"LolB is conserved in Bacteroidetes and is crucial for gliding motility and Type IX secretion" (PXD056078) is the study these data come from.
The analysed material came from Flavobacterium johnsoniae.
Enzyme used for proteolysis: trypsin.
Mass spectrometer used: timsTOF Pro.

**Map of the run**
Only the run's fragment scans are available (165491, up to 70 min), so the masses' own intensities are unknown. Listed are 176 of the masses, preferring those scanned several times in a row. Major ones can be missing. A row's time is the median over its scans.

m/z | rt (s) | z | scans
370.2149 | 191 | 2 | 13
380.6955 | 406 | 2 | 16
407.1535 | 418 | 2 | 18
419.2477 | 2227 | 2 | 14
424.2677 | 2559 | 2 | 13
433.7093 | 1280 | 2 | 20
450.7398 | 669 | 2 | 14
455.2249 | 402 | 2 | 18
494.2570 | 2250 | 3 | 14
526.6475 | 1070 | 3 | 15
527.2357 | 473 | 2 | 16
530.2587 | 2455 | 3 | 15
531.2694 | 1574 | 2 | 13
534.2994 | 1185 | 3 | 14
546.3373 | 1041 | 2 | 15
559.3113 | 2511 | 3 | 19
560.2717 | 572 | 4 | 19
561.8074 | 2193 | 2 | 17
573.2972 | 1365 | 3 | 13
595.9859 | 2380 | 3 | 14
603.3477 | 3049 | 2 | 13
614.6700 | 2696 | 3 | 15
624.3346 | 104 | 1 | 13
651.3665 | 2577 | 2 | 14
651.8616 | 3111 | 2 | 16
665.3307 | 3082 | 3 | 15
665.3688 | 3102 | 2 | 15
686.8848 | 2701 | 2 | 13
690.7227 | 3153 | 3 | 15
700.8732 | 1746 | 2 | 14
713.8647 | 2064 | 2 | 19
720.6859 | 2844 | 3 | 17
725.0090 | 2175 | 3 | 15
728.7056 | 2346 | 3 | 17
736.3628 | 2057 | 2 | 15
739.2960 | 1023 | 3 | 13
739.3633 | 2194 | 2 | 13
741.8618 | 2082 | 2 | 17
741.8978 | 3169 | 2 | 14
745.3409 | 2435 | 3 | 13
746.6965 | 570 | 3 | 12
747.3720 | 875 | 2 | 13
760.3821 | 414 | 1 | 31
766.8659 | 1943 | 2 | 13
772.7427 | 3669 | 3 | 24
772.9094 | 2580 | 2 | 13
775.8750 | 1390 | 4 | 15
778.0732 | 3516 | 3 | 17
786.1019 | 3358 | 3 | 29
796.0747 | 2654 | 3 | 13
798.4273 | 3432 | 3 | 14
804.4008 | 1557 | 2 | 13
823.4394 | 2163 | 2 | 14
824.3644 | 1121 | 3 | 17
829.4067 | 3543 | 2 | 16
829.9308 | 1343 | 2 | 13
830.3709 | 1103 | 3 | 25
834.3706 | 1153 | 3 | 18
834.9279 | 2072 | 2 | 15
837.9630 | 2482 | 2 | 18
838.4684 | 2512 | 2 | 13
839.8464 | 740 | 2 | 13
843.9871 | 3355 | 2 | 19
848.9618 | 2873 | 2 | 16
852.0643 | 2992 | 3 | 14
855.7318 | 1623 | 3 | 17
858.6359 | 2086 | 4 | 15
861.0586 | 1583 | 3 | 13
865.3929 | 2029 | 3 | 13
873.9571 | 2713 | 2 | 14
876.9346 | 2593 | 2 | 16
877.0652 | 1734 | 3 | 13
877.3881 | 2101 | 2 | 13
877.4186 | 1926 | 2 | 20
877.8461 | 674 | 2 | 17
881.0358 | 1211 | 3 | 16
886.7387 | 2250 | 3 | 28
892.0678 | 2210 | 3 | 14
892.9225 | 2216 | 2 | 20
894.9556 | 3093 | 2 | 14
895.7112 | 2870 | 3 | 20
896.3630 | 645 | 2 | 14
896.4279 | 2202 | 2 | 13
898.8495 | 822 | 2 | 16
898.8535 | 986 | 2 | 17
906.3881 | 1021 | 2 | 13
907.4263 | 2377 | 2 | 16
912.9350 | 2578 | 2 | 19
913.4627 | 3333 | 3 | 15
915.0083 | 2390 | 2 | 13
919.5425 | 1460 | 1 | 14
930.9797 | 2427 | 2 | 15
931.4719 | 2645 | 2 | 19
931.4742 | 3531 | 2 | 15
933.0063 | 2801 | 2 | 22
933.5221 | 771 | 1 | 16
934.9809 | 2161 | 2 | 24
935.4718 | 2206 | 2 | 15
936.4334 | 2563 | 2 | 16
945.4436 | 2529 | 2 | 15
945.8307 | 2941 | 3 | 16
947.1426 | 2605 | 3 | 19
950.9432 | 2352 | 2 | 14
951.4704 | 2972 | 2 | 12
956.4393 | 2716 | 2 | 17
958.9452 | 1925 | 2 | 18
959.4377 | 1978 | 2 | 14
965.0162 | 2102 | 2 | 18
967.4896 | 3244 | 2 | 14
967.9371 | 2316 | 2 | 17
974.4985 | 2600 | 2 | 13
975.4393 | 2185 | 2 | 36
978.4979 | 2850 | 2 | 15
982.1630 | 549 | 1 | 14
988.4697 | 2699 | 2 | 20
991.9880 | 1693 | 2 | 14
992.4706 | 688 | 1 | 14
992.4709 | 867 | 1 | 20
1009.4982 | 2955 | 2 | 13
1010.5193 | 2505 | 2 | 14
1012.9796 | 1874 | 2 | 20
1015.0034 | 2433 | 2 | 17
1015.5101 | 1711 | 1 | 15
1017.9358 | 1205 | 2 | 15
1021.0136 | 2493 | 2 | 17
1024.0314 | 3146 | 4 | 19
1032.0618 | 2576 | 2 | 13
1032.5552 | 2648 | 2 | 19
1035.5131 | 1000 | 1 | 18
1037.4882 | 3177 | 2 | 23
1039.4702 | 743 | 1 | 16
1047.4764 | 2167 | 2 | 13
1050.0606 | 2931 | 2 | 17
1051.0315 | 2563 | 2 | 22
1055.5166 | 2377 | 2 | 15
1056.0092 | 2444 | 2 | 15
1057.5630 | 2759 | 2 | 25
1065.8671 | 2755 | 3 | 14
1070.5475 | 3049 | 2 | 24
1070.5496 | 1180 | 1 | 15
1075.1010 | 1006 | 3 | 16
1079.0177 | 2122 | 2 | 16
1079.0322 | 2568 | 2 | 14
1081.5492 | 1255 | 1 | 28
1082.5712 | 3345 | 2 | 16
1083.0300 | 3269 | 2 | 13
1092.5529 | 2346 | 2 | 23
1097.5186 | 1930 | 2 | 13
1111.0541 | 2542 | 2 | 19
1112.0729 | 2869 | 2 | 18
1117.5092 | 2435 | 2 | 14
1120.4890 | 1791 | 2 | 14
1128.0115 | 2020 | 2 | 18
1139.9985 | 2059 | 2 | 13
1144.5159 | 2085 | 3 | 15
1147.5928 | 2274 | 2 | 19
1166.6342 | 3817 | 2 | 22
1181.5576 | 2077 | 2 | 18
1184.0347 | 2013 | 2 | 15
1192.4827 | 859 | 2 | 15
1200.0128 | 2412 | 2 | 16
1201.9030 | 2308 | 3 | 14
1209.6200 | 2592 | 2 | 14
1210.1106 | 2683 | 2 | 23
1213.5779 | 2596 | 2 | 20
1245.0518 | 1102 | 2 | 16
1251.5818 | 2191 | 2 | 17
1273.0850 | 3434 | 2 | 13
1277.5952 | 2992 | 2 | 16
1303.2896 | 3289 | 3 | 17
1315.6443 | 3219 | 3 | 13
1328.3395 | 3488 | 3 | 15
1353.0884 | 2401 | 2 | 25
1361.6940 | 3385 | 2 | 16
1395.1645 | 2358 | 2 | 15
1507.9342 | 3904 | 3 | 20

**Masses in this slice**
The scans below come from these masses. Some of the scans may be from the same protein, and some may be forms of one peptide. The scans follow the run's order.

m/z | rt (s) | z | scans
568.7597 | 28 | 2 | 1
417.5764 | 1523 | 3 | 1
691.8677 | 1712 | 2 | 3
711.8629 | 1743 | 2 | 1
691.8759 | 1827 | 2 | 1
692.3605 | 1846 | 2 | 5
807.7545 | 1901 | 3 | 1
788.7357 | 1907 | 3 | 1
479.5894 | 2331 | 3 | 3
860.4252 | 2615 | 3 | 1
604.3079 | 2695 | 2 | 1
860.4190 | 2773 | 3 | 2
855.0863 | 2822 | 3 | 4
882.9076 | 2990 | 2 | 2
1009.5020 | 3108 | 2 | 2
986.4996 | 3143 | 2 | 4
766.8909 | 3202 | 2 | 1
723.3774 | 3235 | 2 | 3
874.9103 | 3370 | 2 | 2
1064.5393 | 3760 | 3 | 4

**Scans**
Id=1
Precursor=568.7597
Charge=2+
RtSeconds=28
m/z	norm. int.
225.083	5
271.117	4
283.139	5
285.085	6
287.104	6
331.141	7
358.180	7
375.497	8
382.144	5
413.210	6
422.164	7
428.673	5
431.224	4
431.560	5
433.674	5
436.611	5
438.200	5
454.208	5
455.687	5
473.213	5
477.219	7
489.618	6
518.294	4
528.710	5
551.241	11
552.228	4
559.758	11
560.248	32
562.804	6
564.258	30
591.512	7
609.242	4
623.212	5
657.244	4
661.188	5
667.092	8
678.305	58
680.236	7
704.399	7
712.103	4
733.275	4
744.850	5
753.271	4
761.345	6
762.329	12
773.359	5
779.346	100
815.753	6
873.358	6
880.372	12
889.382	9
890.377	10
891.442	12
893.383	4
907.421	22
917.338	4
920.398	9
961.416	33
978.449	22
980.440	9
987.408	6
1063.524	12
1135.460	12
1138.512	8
Peak identities:
779.35,y7
678.31,y6
961.42,y9-17
560.25,precursor-17^2
564.26,y5
907.42,y8
978.45,y9
762.33,y7-17
559.76,precursor-18^2
890.38,y8-17
889.38,y8-18
477.22,y4
331.14,y6-17^2
761.35,y7-18
454.21,y8^2
Candidates, best first:
#1 SAAQTNSGNMR	99%
Source protein: SusC-like TonB-dependent receptor (Fjoh_4814, A5FAF5)

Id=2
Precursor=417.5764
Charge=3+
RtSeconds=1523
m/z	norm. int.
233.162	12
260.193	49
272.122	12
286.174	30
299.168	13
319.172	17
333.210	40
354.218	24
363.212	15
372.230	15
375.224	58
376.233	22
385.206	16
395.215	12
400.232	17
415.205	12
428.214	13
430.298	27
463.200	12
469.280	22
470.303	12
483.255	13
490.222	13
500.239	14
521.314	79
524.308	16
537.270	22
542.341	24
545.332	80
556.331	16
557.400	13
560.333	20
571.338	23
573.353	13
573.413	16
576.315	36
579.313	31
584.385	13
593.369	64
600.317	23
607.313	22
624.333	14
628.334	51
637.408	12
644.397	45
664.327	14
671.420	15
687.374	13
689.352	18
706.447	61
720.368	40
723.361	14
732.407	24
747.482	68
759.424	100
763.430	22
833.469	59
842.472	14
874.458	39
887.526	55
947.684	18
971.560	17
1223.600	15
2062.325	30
Peak identities:
759.42,y7
545.33,y5
375.22,y3
887.53,y8
260.19,y2
644.40,y6
576.32,y10^2
579.31,a5
607.31,b5
689.35,b6-17
971.56,y9-17
385.21,internal-DVGI
470.30,y4-18
272.12,internal-DVG
Candidates, best first:
#1 VYTKDVGIDIK	90%
Source protein: SusC-like TonB-dependent receptor (Fjoh_4814, A5FAF5)

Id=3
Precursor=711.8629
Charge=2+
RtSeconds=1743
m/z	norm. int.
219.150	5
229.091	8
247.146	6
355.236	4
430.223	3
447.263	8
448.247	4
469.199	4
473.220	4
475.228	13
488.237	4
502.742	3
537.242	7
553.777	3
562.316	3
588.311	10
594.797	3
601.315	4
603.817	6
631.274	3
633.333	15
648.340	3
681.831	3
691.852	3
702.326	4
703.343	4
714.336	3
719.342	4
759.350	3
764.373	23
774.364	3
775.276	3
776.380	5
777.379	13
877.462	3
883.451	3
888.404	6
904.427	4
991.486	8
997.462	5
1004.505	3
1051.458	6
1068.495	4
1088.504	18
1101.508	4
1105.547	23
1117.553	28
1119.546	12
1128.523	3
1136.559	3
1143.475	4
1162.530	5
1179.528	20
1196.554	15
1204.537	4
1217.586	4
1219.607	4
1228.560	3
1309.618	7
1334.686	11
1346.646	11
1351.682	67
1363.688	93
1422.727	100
Peak identities:
1422.73,precursor
1105.55,b10
1179.53,y11-17
1196.55,y11
777.38,b7
1051.46,y10-17
997.46,y9
703.34,precursor-17^2
1219.61,b11
355.24,b3
1068.50,y10
Candidates, best first:
#1 LLQADDVITNNGK with a sodium ion in place of a proton (+21.982 Da) (unlocalised)	90%
Source protein: SusC-like TonB-dependent receptor (Fjoh_4814, A5FAF5)

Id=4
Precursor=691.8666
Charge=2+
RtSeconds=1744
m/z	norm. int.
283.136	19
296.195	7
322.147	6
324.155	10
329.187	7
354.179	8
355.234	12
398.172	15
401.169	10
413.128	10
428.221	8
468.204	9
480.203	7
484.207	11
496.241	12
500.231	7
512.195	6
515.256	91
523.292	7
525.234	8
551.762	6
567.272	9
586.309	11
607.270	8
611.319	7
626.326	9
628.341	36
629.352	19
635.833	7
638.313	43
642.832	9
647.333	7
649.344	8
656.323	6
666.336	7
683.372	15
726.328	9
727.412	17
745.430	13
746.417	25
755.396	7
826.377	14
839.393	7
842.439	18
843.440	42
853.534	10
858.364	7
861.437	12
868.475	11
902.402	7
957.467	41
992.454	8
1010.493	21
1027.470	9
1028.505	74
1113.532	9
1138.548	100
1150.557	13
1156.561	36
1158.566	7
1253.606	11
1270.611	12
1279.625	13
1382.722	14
Relative to scan 3, this peptide measures about 39.99 Da lighter. The peaks in common include scan 3's b3. Moved by the same mass: that scan's y9 to 957.47, y10 to 1028.51, y11 to 1156.56.
Peak identities:
1138.55,y11-18
515.26,y5
1028.51,y10
638.31,b6-18
957.47,y9
1156.56,y11
628.34,y6
1010.49,y10-18
842.44,y8
727.41,y7
1382.72,precursor
355.23,b3
868.48,b8
401.17,internal-ADDV
626.33,y12-18^2
523.29,b5-18
755.40,b7
296.20,internal-VIT(-h2o)
611.32,y6-17
656.32,b6
Candidates, best first:
#1 LLQADDVIT(-h2o)NNGK	80%
Source protein: SusC-like TonB-dependent receptor (Fjoh_4814, A5FAF5), if the peptide is right

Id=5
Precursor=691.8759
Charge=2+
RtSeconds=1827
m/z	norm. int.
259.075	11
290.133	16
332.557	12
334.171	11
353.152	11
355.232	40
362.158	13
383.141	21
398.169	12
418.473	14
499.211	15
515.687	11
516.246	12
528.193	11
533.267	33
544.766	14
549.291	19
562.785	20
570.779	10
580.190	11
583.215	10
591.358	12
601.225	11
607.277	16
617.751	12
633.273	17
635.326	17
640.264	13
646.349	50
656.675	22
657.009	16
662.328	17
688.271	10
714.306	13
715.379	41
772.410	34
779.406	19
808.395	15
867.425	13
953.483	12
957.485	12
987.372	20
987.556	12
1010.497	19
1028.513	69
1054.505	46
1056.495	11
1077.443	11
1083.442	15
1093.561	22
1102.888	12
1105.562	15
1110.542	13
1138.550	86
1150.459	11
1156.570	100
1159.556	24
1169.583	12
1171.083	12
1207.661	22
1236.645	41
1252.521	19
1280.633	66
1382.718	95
Peak identities:
1156.57,y11
1138.55,y11-18
1028.51,y10
646.35,y6
1236.65,b12
355.23,b3
533.27,y5
1010.50,y10-18
635.33,y12^2
516.25,y5-17
Candidates, best first:
#1 LLQAD(-h2o)DVITNNGK	45%
#2 LLQADD(-h2o)VITNNGK	45%
Too few site-determining ions to place the modification firmly.
Source protein: SusC-like TonB-dependent receptor (Fjoh_4814, A5FAF5)

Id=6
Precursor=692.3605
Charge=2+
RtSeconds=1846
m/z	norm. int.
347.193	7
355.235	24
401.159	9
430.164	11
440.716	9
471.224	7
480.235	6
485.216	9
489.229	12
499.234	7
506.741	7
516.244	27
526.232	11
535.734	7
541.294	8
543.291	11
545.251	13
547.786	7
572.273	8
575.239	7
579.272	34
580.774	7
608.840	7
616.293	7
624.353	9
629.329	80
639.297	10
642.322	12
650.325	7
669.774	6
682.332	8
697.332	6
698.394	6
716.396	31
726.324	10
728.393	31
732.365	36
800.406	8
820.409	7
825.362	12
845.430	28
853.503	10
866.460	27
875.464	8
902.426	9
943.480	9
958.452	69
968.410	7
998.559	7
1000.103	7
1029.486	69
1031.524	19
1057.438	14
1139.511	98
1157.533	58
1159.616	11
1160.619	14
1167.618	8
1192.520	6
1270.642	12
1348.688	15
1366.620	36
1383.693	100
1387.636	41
Peak identities:
1139.51,y11-18
629.33,y6
958.45,y9
1029.49,y10
1157.53,y11
579.27,y11^2
728.39,y7
516.24,y5
355.24,b3
1270.64,y12
639.30,b6-17
541.29,b5
506.74,y10-17^2
Candidates, best first:
#1 LLQADDVITNN(-nh3)GK	35%
#2 LLQADDVITN(-nh3)NGK	35%
Too few site-determining ions to place the modification firmly.
Source protein: SusC-like TonB-dependent receptor (Fjoh_4814, A5FAF5), if the peptide is right

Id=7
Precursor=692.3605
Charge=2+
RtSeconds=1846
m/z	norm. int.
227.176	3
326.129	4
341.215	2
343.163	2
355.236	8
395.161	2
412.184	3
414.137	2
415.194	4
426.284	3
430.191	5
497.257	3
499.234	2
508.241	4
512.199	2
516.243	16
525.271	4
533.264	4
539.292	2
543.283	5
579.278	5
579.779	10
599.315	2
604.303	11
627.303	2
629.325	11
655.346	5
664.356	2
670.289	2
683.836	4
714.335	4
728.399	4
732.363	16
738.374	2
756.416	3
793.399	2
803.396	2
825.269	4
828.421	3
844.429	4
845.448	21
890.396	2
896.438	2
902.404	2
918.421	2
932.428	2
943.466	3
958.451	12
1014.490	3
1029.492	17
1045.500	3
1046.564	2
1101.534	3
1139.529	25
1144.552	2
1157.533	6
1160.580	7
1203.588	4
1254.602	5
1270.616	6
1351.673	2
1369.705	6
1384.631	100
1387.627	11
Peak identities:
1139.53,y11-18
1029.49,y10
516.24,y5
958.45,y9
629.33,y6
355.24,b3
1270.62,y12
1157.53,y11
579.28,y11^2
728.40,y7
415.19,y4
227.18,b2
738.37,b7-17
627.30,y12-17^2
Candidates, best first:
#1 LLQADDVITN(-nh3)NGK	35%
#2 LLQADDVITNN(-nh3)GK	35%
Too few site-determining ions to place the modification firmly.
Source protein: SusC-like TonB-dependent receptor (Fjoh_4814, A5FAF5), if the peptide is right

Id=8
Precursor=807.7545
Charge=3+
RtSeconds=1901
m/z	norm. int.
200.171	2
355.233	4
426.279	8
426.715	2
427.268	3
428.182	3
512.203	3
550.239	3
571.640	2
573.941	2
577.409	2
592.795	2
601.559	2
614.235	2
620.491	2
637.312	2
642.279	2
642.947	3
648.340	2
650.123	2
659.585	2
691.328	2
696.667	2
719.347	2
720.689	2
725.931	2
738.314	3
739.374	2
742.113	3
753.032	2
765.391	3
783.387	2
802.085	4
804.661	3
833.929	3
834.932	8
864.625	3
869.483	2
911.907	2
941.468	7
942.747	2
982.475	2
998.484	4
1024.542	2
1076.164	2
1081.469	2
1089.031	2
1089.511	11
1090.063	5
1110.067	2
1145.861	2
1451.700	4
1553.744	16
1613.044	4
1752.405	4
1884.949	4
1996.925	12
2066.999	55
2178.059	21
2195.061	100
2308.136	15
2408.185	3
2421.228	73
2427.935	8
Peak identities:
2195.06,y20
2421.23,precursor
2067.00,y19
2178.06,y20-17
1553.74,y14
2308.14,y21
1089.51,y20-17^2
355.23,b3
998.48,y18^2
833.93,y15^2
1089.03,y20-18^2
982.48,y9
Candidates, best first:
#1 LLQADDVITNNGK(cam)TVNGVDYSK	35%
Source protein: SusC-like TonB-dependent receptor (Fjoh_4814, A5FAF5), if the peptide is right

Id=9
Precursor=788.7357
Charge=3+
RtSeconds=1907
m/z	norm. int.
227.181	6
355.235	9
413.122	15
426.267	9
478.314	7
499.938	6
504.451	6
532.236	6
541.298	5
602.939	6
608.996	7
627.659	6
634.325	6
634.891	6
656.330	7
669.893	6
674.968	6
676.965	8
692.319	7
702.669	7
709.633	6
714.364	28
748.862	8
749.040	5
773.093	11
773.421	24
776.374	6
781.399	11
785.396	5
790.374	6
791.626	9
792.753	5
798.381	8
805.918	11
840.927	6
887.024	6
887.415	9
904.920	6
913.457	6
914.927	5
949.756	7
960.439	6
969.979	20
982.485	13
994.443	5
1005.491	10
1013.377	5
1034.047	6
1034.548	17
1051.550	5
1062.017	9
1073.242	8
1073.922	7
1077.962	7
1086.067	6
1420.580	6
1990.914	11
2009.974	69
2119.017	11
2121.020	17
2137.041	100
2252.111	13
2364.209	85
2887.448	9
Peak identities:
2364.21,precursor
2009.97,y19
969.98,y18^2
2121.02,y20-17
982.49,y9
1005.49,y19^2
355.24,b3
426.27,b4
748.86,y14^2
656.33,b6
541.30,b5
Candidates, best first:
#1 LLQADDVITNNGKTVNGVDYSK	90%
Source protein: SusC-like TonB-dependent receptor (Fjoh_4814, A5FAF5)

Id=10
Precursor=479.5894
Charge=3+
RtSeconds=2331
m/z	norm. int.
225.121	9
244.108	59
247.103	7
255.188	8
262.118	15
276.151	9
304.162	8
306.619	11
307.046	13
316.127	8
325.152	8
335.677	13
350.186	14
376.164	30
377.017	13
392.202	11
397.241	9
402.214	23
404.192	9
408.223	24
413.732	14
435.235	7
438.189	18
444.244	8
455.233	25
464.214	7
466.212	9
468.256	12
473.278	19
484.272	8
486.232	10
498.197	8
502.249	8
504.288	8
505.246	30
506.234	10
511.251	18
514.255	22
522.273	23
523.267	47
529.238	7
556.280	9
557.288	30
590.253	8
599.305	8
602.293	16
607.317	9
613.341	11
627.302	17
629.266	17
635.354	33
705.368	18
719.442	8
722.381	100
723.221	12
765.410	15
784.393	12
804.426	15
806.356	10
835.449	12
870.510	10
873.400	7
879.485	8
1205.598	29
Peak identities:
722.38,y6
635.35,y5
376.16,internal-NFN
505.25,y4-17
455.23,b4-18
408.22,y3
522.27,y4
705.37,y6-17
602.29,b5
784.39,b7-18
486.23,internal-GWEL
Candidates, best first:
#1 TKGWELSLNFNK	90%
Source protein: SusC-like TonB-dependent receptor (Fjoh_4814, A5FAF5)

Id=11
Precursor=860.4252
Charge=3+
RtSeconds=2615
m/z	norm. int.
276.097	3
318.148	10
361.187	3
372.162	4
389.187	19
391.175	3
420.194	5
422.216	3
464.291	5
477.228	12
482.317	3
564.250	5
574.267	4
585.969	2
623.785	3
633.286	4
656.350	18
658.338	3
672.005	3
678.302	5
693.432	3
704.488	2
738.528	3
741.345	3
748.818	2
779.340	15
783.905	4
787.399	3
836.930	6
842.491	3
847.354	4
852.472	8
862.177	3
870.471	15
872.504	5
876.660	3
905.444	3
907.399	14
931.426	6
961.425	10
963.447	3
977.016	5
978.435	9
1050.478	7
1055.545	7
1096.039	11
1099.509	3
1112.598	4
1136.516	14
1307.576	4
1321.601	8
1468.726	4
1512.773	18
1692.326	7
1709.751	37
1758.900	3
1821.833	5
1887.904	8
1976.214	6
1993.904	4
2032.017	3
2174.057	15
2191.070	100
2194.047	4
Compared with scan 1, this peptide measures about 1442.75 Da heavier. The peaks in common include that scan's y4, y5, y6, y7 and y9.
Peak identities:
2191.07,y22
1709.75,y17
389.19,b4
1512.77,b16-18
656.35,b7
2174.06,y22-17
870.47,b9
779.34,y7
907.40,y8
1136.52,y11
477.23,y4
1096.04,y22^2
961.43,y9-17
318.15,b3
978.44,y9
1321.60,y13
852.47,b9-18
678.30,y6
564.25,y5
420.19,y3
574.27,internal-PGSFGQ
623.79,y12-18^2
Candidates, best first:
#1 GM(ox)LAPGITLPGSFGQSAAQTNSGNMR	90%
Source protein: SusC-like TonB-dependent receptor (Fjoh_4814, A5FAF5)

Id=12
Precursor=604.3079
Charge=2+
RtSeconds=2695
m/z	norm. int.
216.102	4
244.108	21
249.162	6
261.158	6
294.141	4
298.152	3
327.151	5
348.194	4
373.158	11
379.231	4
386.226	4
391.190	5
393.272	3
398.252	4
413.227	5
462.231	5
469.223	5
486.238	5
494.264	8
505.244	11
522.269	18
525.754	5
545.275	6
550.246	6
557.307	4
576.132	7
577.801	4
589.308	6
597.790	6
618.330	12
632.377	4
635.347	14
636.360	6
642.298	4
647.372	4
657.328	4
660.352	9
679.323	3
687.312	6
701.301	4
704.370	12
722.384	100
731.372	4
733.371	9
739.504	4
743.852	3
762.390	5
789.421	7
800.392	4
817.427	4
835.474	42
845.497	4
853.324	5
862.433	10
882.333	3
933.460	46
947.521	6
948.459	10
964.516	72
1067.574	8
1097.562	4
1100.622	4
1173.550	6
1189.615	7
Against scan 10, the neutral mass is about 229.15 Da lighter. The peaks in common include scan 10's y4, y5 and y6. Moved by the same mass: that scan's b5 to 373.16 (b3 here).
Peak identities:
722.38,y6
964.52,y8
835.47,y7
244.11,b2
522.27,y4
635.35,y5
704.37,y6-18
618.33,y5-17
373.16,b3
505.24,y4-17
261.16,y2
486.24,b4
391.19,y3-17
800.39,b7
Candidates, best first:
#1 GWELSLNFNK	99%
Source protein: SusC-like TonB-dependent receptor (Fjoh_4814, A5FAF5)
Probably co-isolated: YLAMAAWLDR/2 at m/z 605.31, with b3 348.19, y4 589.31, y5 660.35, y7 862.43, y8 933.46

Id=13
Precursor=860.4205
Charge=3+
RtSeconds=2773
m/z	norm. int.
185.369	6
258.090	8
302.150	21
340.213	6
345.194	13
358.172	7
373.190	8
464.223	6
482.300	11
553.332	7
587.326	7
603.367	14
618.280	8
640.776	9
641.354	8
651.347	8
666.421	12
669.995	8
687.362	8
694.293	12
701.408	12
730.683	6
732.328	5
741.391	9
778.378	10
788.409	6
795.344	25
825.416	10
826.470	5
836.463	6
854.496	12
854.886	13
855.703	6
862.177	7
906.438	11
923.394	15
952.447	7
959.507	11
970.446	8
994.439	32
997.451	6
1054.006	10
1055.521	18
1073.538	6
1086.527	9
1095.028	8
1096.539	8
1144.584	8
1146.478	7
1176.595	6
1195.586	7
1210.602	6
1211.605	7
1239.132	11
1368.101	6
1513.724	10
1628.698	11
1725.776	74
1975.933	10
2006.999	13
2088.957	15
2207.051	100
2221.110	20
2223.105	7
Peak identities:
2207.05,y22
1725.78,y17
994.44,y9
795.34,y7
302.15,b3
1055.52,y21^2
923.39,y8
345.19,a4
854.89,y17-17^2
694.29,y6
854.50,b9
482.30,internal-PGITL
1628.70,y16
741.39,b8
640.78,y12^2
373.19,b4
1095.03,y22-18^2
970.45,y19^2
358.17,internal-QSAA
836.46,b9-18
Candidates, best first:
#1 GMLAPGITLPGSFGQSAAQTNSGNM(ox)R	90%
Source protein: SusC-like TonB-dependent receptor (Fjoh_4814, A5FAF5)

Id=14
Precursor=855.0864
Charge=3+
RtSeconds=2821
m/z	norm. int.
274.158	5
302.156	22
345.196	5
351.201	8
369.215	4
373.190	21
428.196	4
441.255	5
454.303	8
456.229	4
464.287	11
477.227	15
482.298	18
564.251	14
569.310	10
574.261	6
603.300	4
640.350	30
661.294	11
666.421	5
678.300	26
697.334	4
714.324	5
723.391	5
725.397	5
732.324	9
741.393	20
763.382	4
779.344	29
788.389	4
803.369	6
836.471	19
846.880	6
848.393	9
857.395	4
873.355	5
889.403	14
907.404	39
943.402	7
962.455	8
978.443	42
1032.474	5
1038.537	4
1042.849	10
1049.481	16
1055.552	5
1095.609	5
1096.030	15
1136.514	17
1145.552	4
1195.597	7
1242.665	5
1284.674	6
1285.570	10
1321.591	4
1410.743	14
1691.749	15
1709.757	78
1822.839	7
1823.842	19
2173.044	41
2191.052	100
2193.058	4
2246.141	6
Against scan 13, the neutral mass is about 16.00 Da lighter. Shared peaks include scan 13's b3, b4 and b8. Shifted by that mass: scan 13's y6 to 678.30, y7 to 779.34, y8 to 907.40, y9 to 978.44, y17 to 1709.76.
Peak identities:
2191.05,y22
1709.76,y17
978.44,y9
2173.04,y22-18
907.40,y8
640.35,b7
779.34,y7
678.30,y6
302.16,b3
373.19,b4
741.39,b8
836.47,b9-18
482.30,internal-PGITL
1136.51,y11
1049.48,y10
1096.03,y22^2
477.23,y4
1691.75,y17-18
889.40,y8-18
564.25,y5
661.29,y13^2
962.46,y19^2
1822.84,y18
574.26,internal-PGSFGQ
846.88,y17-17^2
274.16,a3
1242.67,b13
345.20,a4
723.39,b8-18
369.22,internal-PGIT
1321.59,y13
Candidates, best first:
#1 GMLAPGITLPGSFGQSAAQTNSGNMR	99%
Source protein: SusC-like TonB-dependent receptor (Fjoh_4814, A5FAF5)

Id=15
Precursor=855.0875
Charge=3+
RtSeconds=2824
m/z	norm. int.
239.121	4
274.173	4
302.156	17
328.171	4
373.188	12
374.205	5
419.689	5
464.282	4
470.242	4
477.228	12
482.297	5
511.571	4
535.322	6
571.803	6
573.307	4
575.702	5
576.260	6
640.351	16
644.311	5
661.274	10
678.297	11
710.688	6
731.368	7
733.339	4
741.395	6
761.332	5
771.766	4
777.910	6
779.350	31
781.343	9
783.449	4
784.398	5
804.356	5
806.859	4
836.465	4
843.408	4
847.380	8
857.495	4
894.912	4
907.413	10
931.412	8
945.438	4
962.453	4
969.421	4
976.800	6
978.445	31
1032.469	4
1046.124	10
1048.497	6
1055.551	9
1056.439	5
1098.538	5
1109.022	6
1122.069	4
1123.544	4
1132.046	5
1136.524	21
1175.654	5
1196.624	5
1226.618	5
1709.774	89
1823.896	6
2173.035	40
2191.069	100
Same precursor as scan 14 and at about the same time. Recurring here: scan 14's y6, y7, y8, y9, y11, y17, y19^2 and y22.
Peak identities:
2191.07,y22
1709.77,y17
2173.04,y22-18
779.35,y7
978.45,y9
1136.52,y11
302.16,b3
640.35,b7
477.23,y4
373.19,b4
678.30,y6
661.27,y6-17
907.41,y8
741.40,b8
482.30,internal-PGITL
761.33,y7-18
836.47,b9-18
962.45,y19^2
1032.47,y10-17
470.24,b5
806.86,y16^2
Candidates, best first:
#1 GMLAPGITLPGSFGQSAAQTNSGNMR	99%
Source protein: SusC-like TonB-dependent receptor (Fjoh_4814, A5FAF5)

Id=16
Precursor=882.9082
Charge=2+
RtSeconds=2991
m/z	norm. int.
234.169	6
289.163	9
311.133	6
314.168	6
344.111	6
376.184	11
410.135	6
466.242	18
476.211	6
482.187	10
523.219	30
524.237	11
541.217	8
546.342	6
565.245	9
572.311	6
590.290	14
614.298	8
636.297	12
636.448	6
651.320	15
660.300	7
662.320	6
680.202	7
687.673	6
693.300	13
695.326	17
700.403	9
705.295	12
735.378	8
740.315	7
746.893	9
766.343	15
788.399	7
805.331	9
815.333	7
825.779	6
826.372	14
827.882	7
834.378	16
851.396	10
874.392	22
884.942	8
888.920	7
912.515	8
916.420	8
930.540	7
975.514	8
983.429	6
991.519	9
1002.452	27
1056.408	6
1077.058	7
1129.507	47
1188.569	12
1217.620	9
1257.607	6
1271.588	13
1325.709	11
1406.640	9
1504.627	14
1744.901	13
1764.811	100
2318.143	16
Peak identities:
1764.81,precursor
1129.51,y9
523.22,b4
874.39,precursor-17^2
466.24,y3
695.33,y11^2
1504.63,y12
826.37,y13^2
636.30,b5
376.18,b3
851.40,b8
410.14,internal-FDM(ox)
572.31,b5-64
983.43,y7-18
Candidates, best first:
#1 IFDM(ox)LGASFDWYQR	99%
Source protein: SusC-like TonB-dependent receptor (Fjoh_4814, A5FAF5)

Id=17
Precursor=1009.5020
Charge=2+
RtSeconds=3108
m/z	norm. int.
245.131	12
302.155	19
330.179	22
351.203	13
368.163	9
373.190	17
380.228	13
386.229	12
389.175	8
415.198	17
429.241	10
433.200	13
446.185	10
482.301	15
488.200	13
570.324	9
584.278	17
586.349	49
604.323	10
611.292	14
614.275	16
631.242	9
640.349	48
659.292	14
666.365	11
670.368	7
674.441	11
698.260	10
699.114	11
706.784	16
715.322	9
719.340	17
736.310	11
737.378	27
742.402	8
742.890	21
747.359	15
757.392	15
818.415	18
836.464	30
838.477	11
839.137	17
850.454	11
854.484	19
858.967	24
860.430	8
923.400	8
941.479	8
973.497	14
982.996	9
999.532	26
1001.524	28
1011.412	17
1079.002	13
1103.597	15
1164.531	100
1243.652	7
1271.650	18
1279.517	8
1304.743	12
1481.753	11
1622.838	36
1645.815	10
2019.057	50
Compared with scan 14, this peptide measures about 545.25 Da lighter. Recurring here: that scan's b3, b4 and b7. Shifted by that mass: scan 14's y9 to 433.20 (y4 here), y17 to 1164.53 (y12 here), y22 to 1645.82 (y17 here).
Peak identities:
1164.53,y12
640.35,b7
836.46,b9-18
854.48,b9
302.16,b3
415.20,y4-18
719.34,y7
373.19,b4
482.30,internal-PGITL
433.20,y4
1645.82,y17
Candidates, best first:
#1 GMLAPGITLPGSFGQSAAQTN	65%
Source protein: SusC-like TonB-dependent receptor (Fjoh_4814, A5FAF5), if the peptide is right

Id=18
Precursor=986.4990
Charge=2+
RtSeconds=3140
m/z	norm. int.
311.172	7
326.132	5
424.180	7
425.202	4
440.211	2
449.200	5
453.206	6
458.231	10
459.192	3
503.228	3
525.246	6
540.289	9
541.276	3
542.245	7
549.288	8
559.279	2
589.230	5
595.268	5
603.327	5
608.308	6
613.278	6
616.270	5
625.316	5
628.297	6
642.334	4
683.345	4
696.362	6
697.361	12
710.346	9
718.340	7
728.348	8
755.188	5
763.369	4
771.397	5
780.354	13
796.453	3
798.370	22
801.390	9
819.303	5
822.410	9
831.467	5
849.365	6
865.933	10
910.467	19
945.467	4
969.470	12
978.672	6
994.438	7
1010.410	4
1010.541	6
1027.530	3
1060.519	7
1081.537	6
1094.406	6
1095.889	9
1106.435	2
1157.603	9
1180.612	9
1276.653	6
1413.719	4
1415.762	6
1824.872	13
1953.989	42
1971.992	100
Peak identities:
910.47,y8
458.23,b4
865.93,y16^2
822.41,y15^2
311.17,b3-18
542.25,b5-17
613.28,b6-17
608.31,y5-17
1276.65,b12
696.36,y6
625.32,y5
1413.72,y13
425.20,y3
945.47,b9-18
541.28,b5-18
440.21,b4-18
559.28,b5
Candidates, best first:
#1 QLSETASVFVDVALSDYK	90%
Source protein: SusC-like TonB-dependent receptor (Fjoh_4814, A5FAF5)

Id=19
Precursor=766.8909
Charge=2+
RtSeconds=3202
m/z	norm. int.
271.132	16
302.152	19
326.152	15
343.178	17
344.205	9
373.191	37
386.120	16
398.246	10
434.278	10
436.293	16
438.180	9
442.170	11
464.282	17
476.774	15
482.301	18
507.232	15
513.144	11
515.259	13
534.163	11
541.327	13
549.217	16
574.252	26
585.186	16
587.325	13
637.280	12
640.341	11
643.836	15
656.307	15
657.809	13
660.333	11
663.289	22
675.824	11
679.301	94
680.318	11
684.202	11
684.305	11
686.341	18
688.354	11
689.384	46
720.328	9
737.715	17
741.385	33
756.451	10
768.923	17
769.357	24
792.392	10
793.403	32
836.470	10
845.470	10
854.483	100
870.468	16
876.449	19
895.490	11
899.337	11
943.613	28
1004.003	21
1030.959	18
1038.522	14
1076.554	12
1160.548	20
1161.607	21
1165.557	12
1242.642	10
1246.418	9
Against scan 14, this peptide measures about 1030.47 Da lighter. The peaks in common include scan 14's b3, b4, b7, b8 and b13. Shifted by that mass: scan 14's y17 to 679.30 (y7 here).
Peak identities:
854.48,b9
679.30,y7
373.19,b4
741.39,b8
302.15,b3
640.34,b7
1242.64,b13
792.39,y8
836.47,b9-18
Candidates, best first:
#1 GMLAPGITLPGSFGQS	80%
Source protein: SusC-like TonB-dependent receptor (Fjoh_4814, A5FAF5), if the peptide is right

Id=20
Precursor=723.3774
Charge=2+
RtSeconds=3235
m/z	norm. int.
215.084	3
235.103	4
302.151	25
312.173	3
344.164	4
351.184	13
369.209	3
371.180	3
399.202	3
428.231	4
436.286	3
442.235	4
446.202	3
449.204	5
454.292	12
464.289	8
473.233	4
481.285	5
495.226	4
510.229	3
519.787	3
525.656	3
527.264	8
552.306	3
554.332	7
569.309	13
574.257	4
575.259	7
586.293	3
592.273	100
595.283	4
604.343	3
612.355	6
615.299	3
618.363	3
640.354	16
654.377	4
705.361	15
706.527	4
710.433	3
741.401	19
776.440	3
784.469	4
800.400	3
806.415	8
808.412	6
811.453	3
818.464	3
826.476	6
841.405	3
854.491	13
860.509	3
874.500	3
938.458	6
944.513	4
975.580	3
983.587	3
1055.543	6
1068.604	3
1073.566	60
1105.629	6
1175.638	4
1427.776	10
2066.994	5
Relative to scan 14, this peptide measures about 1117.50 Da lighter. Shared peaks include scan 14's b3, b7 and b8. Moved by the same mass: scan 14's y17 to 592.27 (y6 here), y22 to 1073.57 (y11 here).
Peak identities:
592.27,y6
1073.57,y11
302.15,b3
741.40,b8
640.35,b7
705.36,y7
854.49,b9
806.42,y8
527.26,b6
575.26,y6-17
612.36,a7
1055.54,y11-18
574.26,y6-18
495.23,y5
Candidates, best first:
#1 GMLAPGITLPGSFGQ	99%
Source protein: SusC-like TonB-dependent receptor (Fjoh_4814, A5FAF5)

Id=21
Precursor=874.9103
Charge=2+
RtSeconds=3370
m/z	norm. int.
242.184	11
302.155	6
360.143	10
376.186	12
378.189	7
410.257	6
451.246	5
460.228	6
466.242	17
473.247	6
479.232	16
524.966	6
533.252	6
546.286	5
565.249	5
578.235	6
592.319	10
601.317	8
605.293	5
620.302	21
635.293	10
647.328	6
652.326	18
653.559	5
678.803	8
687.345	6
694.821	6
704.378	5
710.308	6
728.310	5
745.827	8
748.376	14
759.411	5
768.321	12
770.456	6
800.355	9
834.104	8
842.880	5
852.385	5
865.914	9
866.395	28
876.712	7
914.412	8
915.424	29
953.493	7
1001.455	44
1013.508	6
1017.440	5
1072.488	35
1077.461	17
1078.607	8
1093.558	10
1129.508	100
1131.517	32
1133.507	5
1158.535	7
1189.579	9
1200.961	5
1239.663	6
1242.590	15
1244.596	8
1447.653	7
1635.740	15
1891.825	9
Compared with scan 16, the neutral mass is about 16.00 Da lighter. Shared peaks include that scan's b3, y3 and y9. Shifted by that mass: scan 16's b5 to 620.30.
Peak identities:
1129.51,y9
1001.46,y7
1072.49,y8
866.40,precursor-17^2
620.30,b5
652.33,y4
466.24,y3
1635.74,y13
1242.59,y10
748.38,b7
376.19,b3
592.32,a5
635.29,y4-17
865.91,precursor-18^2
678.80,y11-17^2
914.41,y6
302.16,internal-MLG
565.25,y9^2
Candidates, best first:
#1 IFDMLGASFDWYQR	99%
Source protein: SusC-like TonB-dependent receptor (Fjoh_4814, A5FAF5)

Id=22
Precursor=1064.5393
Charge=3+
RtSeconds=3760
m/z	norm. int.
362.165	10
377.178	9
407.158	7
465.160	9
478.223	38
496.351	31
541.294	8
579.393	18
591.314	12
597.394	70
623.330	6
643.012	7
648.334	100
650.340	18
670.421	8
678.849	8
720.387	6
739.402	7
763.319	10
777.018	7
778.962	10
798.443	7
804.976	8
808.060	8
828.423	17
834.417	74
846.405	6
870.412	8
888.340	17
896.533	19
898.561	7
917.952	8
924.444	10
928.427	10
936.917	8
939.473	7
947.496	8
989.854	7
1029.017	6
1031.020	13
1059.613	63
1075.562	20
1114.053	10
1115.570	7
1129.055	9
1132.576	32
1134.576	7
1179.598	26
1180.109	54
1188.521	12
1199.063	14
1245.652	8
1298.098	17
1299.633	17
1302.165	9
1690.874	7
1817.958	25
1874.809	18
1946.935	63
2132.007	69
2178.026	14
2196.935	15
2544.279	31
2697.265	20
Peak identities:
648.33,y6
834.42,y7
597.39,b6
1946.94,b17
1059.61,b10
478.22,y4
1132.58,y10
2544.28,b22
496.35,b5
1075.56,y9
896.53,b9
579.39,b6-18
1298.10,y22^2
1199.06,y20^2
591.31,y5
928.43,y16-17^2
377.18,y3
465.16,internal-DGYE
1245.65,y11
947.50,y8
678.85,y12-18^2
1115.57,y10-17
846.41,y15-18^2
623.33,y11^2
Candidates, best first:
#1 LLGLVTPTTYPYYDGYEIGQIWGLTSDR	99%
Source protein: SusC-like TonB-dependent receptor (Fjoh_4814, A5FAF5)

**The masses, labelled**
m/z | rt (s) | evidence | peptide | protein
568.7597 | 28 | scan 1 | SAAQTNSGNMR | SusC-like TonB-dependent receptor (A5FAF5)
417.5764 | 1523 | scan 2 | VYTKDVGIDIK | SusC-like TonB-dependent receptor (A5FAF5)
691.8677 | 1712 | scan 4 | LLQADDVIT(-h2o)NNGK (uncertain) | SusC-like TonB-dependent receptor (A5FAF5), if the peptide is right
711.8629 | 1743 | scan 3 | LLQADDVITNNGK with a sodium ion in place of a proton (+21.982 Da) (unlocalised) | SusC-like TonB-dependent receptor (A5FAF5)
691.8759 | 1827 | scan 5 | LLQAD(-h2o)DVITNNGK (site uncertain) | SusC-like TonB-dependent receptor (A5FAF5)
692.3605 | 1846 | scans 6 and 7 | LLQADDVITN(-nh3)NGK (only a guess) | SusC-like TonB-dependent receptor (A5FAF5), if the peptide is right
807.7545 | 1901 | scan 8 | LLQADDVITNNGK(cam)TVNGVDYSK (only a guess) | SusC-like TonB-dependent receptor (A5FAF5), if the peptide is right
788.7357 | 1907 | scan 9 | LLQADDVITNNGKTVNGVDYSK | SusC-like TonB-dependent receptor (A5FAF5)
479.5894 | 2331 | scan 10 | TKGWELSLNFNK | SusC-like TonB-dependent receptor (A5FAF5)
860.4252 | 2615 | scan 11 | GM(ox)LAPGITLPGSFGQSAAQTNSGNMR | SusC-like TonB-dependent receptor (A5FAF5)
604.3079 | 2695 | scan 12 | GWELSLNFNK | SusC-like TonB-dependent receptor (A5FAF5)
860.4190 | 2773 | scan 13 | GMLAPGITLPGSFGQSAAQTNSGNM(ox)R | SusC-like TonB-dependent receptor (A5FAF5)
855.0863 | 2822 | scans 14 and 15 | GMLAPGITLPGSFGQSAAQTNSGNMR | SusC-like TonB-dependent receptor (A5FAF5)
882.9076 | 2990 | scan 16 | IFDM(ox)LGASFDWYQR | SusC-like TonB-dependent receptor (A5FAF5)
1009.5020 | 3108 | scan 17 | GMLAPGITLPGSFGQSAAQTN (uncertain) | SusC-like TonB-dependent receptor (A5FAF5), if the peptide is right
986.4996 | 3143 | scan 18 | QLSETASVFVDVALSDYK | SusC-like TonB-dependent receptor (A5FAF5)
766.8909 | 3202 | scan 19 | GMLAPGITLPGSFGQS (uncertain) | SusC-like TonB-dependent receptor (A5FAF5), if the peptide is right
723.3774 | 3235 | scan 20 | GMLAPGITLPGSFGQ | SusC-like TonB-dependent receptor (A5FAF5)
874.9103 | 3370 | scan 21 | IFDMLGASFDWYQR | SusC-like TonB-dependent receptor (A5FAF5)
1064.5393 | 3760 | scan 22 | LLGLVTPTTYPYYDGYEIGQIWGLTSDR | SusC-like TonB-dependent receptor (A5FAF5)

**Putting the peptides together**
- Scans 1, 2, 3, 5, 9, 10, 11, 12, 13, 14, 15, 16, 18, 20, 21 and 22: 11 peptides of SusC-like TonB-dependent receptor (Fjoh_4814, A5FAF5). These scans cover residues 736-760, 764-819 and 831-880 of its 1095 residues. Scans 4, 6, 7, 8, 17 and 19 may belong here too.